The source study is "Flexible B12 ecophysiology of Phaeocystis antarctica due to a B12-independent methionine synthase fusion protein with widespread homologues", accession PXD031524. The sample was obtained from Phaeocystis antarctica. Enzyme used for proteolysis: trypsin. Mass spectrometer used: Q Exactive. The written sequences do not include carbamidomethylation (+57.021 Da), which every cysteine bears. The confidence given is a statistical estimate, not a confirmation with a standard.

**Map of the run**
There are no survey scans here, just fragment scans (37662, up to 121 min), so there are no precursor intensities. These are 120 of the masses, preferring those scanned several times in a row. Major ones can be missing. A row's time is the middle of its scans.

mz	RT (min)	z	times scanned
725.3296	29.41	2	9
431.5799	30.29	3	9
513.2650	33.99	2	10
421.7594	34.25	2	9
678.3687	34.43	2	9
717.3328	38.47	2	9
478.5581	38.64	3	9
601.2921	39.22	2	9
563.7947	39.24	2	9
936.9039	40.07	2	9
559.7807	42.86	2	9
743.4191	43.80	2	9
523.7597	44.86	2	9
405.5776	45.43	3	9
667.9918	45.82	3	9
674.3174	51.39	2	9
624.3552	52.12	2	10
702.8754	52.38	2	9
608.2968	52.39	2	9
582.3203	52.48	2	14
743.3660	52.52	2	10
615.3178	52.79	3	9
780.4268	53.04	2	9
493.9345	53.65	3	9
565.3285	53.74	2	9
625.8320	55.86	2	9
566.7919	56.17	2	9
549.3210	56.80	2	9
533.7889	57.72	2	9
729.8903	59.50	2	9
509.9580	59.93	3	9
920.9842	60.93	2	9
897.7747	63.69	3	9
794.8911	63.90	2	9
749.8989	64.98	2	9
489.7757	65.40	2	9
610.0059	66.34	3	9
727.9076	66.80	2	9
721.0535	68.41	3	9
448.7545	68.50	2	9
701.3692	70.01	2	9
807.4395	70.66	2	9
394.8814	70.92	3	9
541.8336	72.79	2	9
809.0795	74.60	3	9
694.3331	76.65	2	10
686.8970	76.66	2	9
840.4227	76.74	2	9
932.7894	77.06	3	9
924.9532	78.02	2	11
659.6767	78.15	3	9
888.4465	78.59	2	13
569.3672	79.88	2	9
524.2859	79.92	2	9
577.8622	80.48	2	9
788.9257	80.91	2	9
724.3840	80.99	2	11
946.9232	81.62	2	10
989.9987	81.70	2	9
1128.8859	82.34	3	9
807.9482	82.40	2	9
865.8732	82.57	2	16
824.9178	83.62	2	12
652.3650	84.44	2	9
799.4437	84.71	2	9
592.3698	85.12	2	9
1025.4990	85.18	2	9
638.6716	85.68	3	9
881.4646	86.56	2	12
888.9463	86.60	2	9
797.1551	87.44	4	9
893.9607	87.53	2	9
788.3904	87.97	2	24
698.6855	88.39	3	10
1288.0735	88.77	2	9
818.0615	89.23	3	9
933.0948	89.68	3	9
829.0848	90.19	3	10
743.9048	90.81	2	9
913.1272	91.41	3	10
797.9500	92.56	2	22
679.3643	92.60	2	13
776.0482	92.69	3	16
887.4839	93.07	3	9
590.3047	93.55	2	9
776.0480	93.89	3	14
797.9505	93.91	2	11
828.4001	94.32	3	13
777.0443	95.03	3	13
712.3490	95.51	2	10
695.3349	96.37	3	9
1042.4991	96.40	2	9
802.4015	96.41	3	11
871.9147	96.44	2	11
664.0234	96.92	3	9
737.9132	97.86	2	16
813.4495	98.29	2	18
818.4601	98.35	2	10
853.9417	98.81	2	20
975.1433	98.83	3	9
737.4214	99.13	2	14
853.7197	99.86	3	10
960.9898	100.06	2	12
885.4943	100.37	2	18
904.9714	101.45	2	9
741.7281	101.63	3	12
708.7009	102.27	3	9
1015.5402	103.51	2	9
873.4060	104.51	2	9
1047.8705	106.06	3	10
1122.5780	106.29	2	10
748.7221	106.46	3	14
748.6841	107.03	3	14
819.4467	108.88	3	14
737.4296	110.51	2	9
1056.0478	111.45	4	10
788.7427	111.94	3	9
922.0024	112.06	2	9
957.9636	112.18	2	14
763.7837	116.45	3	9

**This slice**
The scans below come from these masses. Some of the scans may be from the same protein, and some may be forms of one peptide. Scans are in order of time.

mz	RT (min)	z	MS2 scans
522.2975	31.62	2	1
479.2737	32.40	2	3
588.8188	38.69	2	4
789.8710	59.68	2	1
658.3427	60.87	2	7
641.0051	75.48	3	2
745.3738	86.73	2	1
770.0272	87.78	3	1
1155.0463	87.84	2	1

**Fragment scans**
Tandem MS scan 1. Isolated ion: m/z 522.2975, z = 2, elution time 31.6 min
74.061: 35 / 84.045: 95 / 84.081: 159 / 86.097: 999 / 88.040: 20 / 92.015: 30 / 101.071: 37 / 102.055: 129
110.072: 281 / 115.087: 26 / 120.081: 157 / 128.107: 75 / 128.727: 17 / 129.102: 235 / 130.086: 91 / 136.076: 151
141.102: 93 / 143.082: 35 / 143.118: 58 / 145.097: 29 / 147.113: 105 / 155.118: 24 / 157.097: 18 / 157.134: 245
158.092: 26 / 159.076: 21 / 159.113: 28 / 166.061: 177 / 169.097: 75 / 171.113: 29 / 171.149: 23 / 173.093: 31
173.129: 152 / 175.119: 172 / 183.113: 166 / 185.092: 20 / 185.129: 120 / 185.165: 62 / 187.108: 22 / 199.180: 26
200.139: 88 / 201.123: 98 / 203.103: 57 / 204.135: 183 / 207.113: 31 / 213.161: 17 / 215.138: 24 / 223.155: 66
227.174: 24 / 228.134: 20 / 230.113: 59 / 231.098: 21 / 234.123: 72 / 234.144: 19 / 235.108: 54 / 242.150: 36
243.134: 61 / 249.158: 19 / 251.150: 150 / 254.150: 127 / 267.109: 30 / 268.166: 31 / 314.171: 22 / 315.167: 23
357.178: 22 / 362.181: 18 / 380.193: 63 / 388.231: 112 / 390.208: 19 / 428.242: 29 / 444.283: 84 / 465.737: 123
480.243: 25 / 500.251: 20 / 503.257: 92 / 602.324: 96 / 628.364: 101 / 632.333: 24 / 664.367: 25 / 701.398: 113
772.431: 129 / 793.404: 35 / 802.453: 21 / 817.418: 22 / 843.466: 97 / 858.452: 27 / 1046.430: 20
Interpreted peaks: 175.119 = y1 +R, 503.257 = y4 +AEQ, 602.324 = y5 +V, 701.398 = y6 +V, 772.431 = y7 +A, 159.076 = b2 +SA, 158.092 = y1-NH3, 254.150 = b3-H2O, 84.045 = E-H2O immonium, 86.097 = L/I immonium, 101.071 = Q immonium, 102.055 = E immonium
Candidate peptides:
#1 SAIAVVAEQR	probable
Source protein: Cation/H+ exchanger domain-containing protein (PANT1444_LOCUS10619, A0A7S0HPV3)
Likely interfering peptide: IHEIAFEGK/2 at m/z 522.28, with 147.113 = y1, 204.135 = y2, 251.150 = b2, 380.193 = b3, 480.243 = y4, 664.367 = y6, 793.404 = y7

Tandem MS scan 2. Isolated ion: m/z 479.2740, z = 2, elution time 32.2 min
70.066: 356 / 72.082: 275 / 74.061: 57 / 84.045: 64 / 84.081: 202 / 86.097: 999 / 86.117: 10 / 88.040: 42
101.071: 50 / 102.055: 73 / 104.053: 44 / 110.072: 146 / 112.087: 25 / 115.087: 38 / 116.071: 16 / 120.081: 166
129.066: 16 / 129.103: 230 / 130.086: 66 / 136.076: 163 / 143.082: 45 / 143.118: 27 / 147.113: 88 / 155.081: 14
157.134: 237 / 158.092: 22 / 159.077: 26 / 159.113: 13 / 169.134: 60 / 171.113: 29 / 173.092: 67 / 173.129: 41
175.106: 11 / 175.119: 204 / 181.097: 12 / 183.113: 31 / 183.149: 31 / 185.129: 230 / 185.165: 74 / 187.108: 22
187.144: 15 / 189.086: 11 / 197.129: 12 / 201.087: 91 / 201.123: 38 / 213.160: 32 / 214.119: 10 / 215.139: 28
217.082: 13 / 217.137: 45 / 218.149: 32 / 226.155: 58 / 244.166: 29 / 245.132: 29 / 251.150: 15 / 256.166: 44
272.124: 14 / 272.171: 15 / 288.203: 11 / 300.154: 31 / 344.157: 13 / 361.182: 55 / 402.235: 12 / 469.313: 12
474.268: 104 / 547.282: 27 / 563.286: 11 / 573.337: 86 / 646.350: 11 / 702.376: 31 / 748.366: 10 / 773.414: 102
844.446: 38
Interpreted peaks: 175.119 = y1 +R, 361.182 = y3 +AD, 474.268 = y4 +I, 573.337 = y5 +V, 702.376 = y6 +E, 773.414 = y7 +A, 844.446 = y8 +A, 185.129 = b2 +LA, 256.166 = b3 +A, 158.092 = y1-NH3, 344.157 = y3-NH3, 157.134 = a2, 115.087 = internal AA-CO, 143.082 = internal AA, 173.092 = internal AE-CO, 185.165 = internal VI-CO, 201.087 = internal AE, 213.160 = internal VI, 272.124 = internal AAE, 300.154 = internal AEV, 72.082 = V immonium, 84.045 = E-H2O immonium, 86.097 = L/I immonium, 88.040 = D immonium, 102.055 = E immonium, 112.087 = R-NH3 immonium
Candidate peptides:
#1 LAAEVIADR	secure
Source protein: 15-cis-phytoene desaturase, chloroplastic/chromoplastic (PANT1444_LOCUS20777, A0A7S0NFU5)

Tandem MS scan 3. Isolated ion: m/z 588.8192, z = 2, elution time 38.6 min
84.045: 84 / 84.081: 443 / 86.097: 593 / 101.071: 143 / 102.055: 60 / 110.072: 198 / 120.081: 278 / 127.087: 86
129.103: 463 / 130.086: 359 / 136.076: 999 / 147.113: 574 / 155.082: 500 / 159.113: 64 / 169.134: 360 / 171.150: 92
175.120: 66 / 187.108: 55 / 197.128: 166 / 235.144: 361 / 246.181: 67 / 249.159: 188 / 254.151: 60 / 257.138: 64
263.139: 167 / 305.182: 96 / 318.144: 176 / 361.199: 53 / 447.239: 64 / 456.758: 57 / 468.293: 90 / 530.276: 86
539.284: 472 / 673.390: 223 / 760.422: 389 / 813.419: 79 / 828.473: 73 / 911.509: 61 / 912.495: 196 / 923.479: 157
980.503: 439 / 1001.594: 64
Interpreted peaks: 147.113 = y1 +K, 305.182 = y3 +GT, 673.390 = y7, 760.422 = y8 +S, 923.479 = y9 +Y, 980.503 = y10 +G, 539.284 = y11^2 +P, 197.128 = b2 +VP, 254.151 = b3 +G, 129.103 = y1-H2O, 130.086 = y1-NH3, 530.276 = y11-H2O^2, 169.134 = a2, 127.087 = internal PG-CO, 155.082 = internal PG, 318.144 = internal PGY, 84.081 = K-NH3 immonium, 86.097 = L/I immonium, 136.076 = Y immonium
Candidate peptides:
#1 VPGYSGPTLGTK	secure
Source protein: Calponin-homology (CH) domain-containing protein (PANT1444_LOCUS6584, A0A7S0EBS0)

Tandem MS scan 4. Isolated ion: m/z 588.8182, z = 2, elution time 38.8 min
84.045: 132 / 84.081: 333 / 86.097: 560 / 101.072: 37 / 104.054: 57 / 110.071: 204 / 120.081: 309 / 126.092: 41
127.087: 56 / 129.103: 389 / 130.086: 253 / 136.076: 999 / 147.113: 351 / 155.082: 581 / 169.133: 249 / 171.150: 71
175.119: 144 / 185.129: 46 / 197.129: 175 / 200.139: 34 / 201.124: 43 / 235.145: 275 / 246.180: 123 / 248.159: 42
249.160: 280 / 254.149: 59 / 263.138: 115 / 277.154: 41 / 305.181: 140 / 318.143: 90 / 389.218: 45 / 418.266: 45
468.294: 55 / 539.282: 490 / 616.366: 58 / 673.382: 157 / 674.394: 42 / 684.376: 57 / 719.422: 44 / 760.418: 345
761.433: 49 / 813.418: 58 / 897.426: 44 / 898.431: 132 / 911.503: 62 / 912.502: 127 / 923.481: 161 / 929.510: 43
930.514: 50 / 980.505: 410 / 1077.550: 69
The same precursor as scan 3 and at about the same time. Recurring here: that scan's b3, y1, y3, y7, y8, y9, y10 and y11^2.
Interpreted peaks: 147.113 = y1 +K, 248.159 = y2 +T, 305.181 = y3 +G, 418.266 = y4 +L, 616.366 = y6 +PT, 673.382 = y7 +G, 760.418 = y8 +S, 923.481 = y9 +Y, 980.505 = y10 +G, 1077.550 = y11 +P, 539.282 = y11^2, 197.129 = b2 +VP, 254.149 = b3 +G, 129.103 = y1-H2O, 130.086 = y1-NH3, 169.133 = a2, 127.087 = internal PG-CO, 155.082 = internal PG, 318.143 = internal PGY, 84.081 = K-NH3 immonium, 86.097 = L/I immonium, 136.076 = Y immonium
Candidate peptides:
#1 VPGYSGPTLGTK	secure
Source protein: Calponin-homology (CH) domain-containing protein (PANT1444_LOCUS6584, A0A7S0EBS0)

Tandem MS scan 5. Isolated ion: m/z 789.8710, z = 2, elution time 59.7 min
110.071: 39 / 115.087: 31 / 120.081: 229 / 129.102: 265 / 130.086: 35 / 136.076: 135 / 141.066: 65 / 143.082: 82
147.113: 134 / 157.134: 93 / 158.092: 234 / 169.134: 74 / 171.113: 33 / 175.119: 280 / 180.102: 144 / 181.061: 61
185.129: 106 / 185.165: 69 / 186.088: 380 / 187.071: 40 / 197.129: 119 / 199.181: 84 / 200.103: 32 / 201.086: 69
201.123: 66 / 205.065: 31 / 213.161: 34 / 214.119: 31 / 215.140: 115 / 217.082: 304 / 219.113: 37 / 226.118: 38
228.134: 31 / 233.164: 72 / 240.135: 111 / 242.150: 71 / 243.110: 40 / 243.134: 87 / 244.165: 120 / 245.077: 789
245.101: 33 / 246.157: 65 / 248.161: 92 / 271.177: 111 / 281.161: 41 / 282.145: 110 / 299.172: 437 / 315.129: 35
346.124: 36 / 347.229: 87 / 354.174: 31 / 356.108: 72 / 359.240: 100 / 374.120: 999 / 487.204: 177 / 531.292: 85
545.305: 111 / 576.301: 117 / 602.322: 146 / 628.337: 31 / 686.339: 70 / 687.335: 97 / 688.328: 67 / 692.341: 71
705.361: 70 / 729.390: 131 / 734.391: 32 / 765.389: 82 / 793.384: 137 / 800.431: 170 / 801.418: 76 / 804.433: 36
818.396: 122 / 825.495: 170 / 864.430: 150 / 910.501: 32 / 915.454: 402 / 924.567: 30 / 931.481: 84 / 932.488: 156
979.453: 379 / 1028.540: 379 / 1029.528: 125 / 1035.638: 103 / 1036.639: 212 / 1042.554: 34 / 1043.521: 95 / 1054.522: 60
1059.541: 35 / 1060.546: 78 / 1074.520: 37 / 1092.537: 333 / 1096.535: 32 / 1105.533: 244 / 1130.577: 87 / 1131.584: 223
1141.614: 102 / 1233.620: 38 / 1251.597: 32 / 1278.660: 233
Interpreted peaks: 175.119 = y1 +R, 246.157 = y2 +A, 359.240 = y3 +L, 545.305 = y5 +GE, 692.341 = y6 +M(+15.99), 793.384 = y7 +T, 864.430 = y8 +A, 979.453 = y9 +D, 1092.537 = y10 +I, 245.077 = b2 +DE, 374.120 = b3 +E, 487.204 = b4 +I, 158.092 = y1-NH3, 729.390 = y7-CH4SO, 800.431 = y8-CH4SO, 915.454 = y9-CH4SO, 1028.540 = y10-CH4SO, 1074.520 = y10-H2O, 356.108 = b3-H2O, 217.082 = a2, 346.124 = a3
Candidate peptides:
#1 DEEIIDATM(+15.99)GELAR	secure
Source protein: 15-cis-phytoene desaturase, chloroplastic/chromoplastic (PANT1444_LOCUS20777, A0A7S0NFU5)
Likely interfering peptide: NALFAQLNQGGDVTK/2 at m/z 788.41, with 147.113 = y1, 186.088 = b2, 248.161 = y2, 299.172 = b3, 347.229 = y3, 576.301 = y6, 818.396 = y8, 931.481 = y9, 1059.541 = y10, 1130.577 = y11

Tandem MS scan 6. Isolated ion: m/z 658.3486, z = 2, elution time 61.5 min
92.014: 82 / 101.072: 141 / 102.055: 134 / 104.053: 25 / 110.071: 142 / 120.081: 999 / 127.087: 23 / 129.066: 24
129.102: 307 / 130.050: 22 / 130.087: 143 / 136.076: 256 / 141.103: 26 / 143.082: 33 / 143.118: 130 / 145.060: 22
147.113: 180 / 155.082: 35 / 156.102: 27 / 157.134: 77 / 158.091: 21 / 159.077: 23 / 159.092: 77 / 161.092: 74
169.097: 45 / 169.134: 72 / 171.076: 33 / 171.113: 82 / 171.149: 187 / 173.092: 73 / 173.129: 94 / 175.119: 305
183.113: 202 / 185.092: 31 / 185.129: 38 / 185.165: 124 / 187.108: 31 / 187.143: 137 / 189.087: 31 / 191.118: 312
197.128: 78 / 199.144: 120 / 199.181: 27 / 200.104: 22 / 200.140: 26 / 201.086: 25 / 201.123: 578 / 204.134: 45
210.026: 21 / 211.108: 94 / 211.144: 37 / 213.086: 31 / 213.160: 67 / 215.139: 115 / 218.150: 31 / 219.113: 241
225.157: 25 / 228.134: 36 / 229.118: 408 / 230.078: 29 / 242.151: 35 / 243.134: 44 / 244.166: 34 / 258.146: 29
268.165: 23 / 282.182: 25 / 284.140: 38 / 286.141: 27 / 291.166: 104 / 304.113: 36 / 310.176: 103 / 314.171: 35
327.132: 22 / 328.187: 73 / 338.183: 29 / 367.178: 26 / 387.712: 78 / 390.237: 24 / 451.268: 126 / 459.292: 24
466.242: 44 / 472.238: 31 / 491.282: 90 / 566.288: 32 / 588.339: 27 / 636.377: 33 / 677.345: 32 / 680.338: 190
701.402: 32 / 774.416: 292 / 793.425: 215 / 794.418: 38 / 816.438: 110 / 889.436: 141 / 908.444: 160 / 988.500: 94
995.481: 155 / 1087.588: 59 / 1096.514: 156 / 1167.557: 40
Interpreted peaks: 147.113 = y1 +K, 204.134 = y2 +G, 291.166 = y3 +S, 390.237 = y4 +V, 491.282 = y5 +T, 774.416 = y7 +PW, 387.712 = y7^2, 889.436 = y8 +D, 1087.588 = y10 +VV, 229.118 = b2 +EV, 328.187 = b3 +V, 129.102 = y1-H2O, 130.087 = y1-NH3, 187.108 = y2-NH3, 211.108 = b2-H2O, 310.176 = b3-H2O, 908.444 = b8-H2O, 102.055 = a1, 201.123 = a2, 314.171 = internal VVD, 159.092 = W immonium
Candidate peptides:
#1 EVVVDPWTVSGK	secure
Source protein: Tryptophan--tRNA ligase, cytoplasmic (PANT1444_LOCUS5447, A0A7S0E8S0)

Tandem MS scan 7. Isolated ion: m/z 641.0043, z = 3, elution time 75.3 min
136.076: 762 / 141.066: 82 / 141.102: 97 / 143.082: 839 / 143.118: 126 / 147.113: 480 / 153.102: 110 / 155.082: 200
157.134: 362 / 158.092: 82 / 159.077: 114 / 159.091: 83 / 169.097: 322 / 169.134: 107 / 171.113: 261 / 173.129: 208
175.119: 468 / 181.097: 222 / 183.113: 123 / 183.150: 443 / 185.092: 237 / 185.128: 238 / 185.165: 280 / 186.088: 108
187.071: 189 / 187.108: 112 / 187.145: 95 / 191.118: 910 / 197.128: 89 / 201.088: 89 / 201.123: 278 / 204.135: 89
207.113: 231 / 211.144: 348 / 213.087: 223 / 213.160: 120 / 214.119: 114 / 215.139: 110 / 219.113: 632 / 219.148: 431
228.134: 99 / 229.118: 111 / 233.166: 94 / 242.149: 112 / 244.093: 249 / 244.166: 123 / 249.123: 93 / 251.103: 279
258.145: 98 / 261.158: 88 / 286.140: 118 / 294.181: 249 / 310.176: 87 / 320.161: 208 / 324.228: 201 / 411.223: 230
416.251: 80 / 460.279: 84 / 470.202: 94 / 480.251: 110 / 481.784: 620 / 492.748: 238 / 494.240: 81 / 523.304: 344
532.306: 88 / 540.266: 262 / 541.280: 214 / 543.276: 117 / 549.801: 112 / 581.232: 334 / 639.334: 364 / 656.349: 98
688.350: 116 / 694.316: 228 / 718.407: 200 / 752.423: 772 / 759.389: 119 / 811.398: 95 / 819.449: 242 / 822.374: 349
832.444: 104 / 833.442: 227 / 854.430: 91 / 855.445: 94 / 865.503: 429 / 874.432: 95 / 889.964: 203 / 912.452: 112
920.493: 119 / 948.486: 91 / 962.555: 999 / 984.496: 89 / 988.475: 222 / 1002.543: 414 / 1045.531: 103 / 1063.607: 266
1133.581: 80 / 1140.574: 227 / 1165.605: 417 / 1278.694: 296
Interpreted peaks: 147.113 = y1 +K, 460.279 = y4 +LAE, 832.444 = y7 +DKE, 1002.543 = y9 +GL, 1165.605 = y10 +Y, 1278.694 = y11 +L, 889.964 = y17^2, 143.082 = b2 +AA, 214.119 = b3 +A, 258.145 = y2-H2O, 136.076 = Y immonium
Candidate peptides:
#1 AAASGGEVLYGLDKELAEK	probable
Source protein: Calponin-homology (CH) domain-containing protein (PANT1444_LOCUS6584, A0A7S0EBS0)
Likely interfering peptide: AFTPLLVETYK/2 at m/z 641.36, with 219.113 = b2, 310.176 = y2, 320.161 = b3, 411.223 = y3, 540.266 = y4, 639.334 = y5, 752.423 = y6, 865.503 = y7, 962.555 = y8, 1063.607 = y9

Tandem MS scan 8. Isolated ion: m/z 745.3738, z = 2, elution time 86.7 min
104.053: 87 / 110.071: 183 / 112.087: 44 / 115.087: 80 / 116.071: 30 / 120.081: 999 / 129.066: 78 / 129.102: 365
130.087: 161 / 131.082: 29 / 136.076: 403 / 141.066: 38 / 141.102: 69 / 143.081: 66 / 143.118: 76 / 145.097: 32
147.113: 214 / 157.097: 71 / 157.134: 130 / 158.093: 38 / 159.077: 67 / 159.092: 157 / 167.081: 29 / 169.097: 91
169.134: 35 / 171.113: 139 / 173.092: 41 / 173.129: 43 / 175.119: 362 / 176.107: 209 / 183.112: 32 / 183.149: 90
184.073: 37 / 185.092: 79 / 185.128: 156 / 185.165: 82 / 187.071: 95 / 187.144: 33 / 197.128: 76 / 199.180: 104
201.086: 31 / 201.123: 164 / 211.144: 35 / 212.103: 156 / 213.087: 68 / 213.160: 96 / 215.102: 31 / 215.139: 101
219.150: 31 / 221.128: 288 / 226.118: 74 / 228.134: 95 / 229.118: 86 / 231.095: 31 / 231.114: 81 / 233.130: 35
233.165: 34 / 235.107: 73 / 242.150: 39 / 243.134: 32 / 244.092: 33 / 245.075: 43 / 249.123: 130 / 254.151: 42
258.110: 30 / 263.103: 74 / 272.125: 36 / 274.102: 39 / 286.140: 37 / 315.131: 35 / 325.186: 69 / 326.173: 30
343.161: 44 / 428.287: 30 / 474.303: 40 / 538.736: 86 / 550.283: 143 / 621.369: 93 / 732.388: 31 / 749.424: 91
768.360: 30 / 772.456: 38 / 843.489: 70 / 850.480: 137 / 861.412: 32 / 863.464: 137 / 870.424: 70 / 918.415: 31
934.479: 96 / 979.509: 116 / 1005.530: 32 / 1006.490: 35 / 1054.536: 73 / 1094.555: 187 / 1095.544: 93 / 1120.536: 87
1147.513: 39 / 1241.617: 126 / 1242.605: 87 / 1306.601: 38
Interpreted peaks: 175.119 = y1 +R, 474.303 = y4 +SLV, 621.369 = y5 +F, 749.424 = y6 +Q, 850.480 = y7 +T, 979.509 = y8 +E, 1094.555 = y9 +D, 1241.617 = y10 +F, 249.123 = b2 +FT, 158.093 = y1-NH3, 231.114 = b2-H2O, 221.128 = a2, 112.087 = R-NH3 immonium, 120.081 = F immonium
Candidate peptides:
#1 FTFDETQFSLVR	secure
Source protein: Uncharacterized protein (PANT1444_LOCUS21376, A0A7S0NGJ7)

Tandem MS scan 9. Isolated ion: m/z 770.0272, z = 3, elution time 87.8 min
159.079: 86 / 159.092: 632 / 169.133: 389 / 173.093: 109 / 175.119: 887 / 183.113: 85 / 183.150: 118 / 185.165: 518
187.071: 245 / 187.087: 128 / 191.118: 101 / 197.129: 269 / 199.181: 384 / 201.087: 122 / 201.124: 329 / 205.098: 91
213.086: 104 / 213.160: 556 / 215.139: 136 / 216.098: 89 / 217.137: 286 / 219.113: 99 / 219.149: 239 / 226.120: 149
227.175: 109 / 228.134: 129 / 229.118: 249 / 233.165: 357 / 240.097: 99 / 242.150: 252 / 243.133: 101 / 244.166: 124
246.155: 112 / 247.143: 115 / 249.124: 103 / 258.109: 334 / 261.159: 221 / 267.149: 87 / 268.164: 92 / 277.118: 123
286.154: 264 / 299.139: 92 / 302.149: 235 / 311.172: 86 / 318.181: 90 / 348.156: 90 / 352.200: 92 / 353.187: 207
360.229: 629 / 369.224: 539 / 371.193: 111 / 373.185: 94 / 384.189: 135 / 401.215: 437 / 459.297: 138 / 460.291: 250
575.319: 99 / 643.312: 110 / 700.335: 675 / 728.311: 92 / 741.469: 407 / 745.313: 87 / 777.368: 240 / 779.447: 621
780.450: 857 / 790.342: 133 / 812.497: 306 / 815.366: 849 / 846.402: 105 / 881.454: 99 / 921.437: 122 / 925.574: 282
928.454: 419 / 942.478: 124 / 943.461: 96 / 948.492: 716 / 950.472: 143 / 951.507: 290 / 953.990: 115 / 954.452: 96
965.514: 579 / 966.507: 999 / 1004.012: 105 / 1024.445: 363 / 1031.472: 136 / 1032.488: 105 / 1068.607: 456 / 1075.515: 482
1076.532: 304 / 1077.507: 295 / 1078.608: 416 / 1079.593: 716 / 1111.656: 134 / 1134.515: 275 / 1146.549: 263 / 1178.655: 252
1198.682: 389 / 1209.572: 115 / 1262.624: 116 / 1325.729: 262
Interpreted peaks: 175.119 = y1 +R, 401.215 = y3 +PE, 643.312 = y5 +NQ, 700.335 = y6 +G, 815.366 = y7 +D, 928.454 = y8 +L, 1075.515 = y9 +F, 1146.549 = y10 +A, 1024.445 = y18^2, 261.159 = b2 +FL, 790.342 = b7, 1031.472 = b9 +LQ, 286.154 = y2-H2O, 384.189 = y3-NH3, 233.165 = a2
Candidate peptides:
#1 FLNEDNGLQMAFLDGNQPER	secure
Source protein: 15-cis-phytoene desaturase, chloroplastic/chromoplastic (PANT1444_LOCUS20777, A0A7S0NFU5)

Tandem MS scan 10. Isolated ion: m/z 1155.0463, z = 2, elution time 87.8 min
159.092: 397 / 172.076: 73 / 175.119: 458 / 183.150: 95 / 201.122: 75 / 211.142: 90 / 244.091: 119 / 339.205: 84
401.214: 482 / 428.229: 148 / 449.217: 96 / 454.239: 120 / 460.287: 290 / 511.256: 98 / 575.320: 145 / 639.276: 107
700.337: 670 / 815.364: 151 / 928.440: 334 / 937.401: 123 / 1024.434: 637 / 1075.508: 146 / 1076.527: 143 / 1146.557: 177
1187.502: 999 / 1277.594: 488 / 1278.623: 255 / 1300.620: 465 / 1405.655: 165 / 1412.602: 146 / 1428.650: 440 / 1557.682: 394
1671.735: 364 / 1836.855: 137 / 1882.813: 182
Interpreted peaks: 175.119 = y1 +R, 401.214 = y3 +PE, 700.337 = y6 +GNQ, 815.364 = y7 +D, 928.440 = y8 +L, 1075.508 = y9 +F, 1146.557 = y10 +A, 1277.594 = y11 +M, 1405.655 = y12 +Q
Candidate peptides:
#1 FLNEDNGLQMAFLDGNQPER selected as M+1	favoured
#2 FLNEDN(+0.98)GLQMAFLDGNQPER	outside chance
Source protein: 15-cis-phytoene desaturase, chloroplastic/chromoplastic (PANT1444_LOCUS20777, A0A7S0NFU5)

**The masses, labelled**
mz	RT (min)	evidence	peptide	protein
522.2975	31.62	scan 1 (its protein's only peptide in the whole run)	SAIAVVAEQR	Cation/H+ exchanger domain-containing protein (A0A7S0HPV3) (rests on one peptide)
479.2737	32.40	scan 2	LAAEVIADR	15-cis-phytoene desaturase, chloroplastic/chromoplastic (A0A7S0NFU5)
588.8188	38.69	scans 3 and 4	VPGYSGPTLGTK	Calponin-homology (CH) domain-containing protein (A0A7S0EBS0)
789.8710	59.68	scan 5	DEEIIDATM(+15.99)GELAR	15-cis-phytoene desaturase, chloroplastic/chromoplastic (A0A7S0NFU5)
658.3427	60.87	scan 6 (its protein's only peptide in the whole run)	EVVVDPWTVSGK	Tryptophan--tRNA ligase, cytoplasmic (A0A7S0E8S0) (rests on one peptide)
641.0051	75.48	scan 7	AAASGGEVLYGLDKELAEK	Calponin-homology (CH) domain-containing protein (A0A7S0EBS0)
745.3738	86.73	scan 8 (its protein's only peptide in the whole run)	FTFDETQFSLVR	Uncharacterized protein (A0A7S0NGJ7) (rests on one peptide)
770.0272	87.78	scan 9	FLNEDNGLQMAFLDGNQPER	15-cis-phytoene desaturase, chloroplastic/chromoplastic (A0A7S0NFU5)
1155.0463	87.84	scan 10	FLNEDNGLQMAFLDGNQPER selected as M+1 (uncertain)	15-cis-phytoene desaturase, chloroplastic/chromoplastic (A0A7S0NFU5)

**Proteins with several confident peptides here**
- Scans 2, 5, 9 and 10: 3 peptides of 15-cis-phytoene desaturase, chloroplastic/chromoplastic (PANT1444_LOCUS20777, A0A7S0NFU5). These scans cover residues 139-158, 309-322 and 405-413 of its 492 residues.
- Scans 3, 4 and 7: 2 peptides of Calponin-homology (CH) domain-containing protein (PANT1444_LOCUS6584, A0A7S0EBS0). These scans cover residues 47-65 and 448-459 of its 533 residues.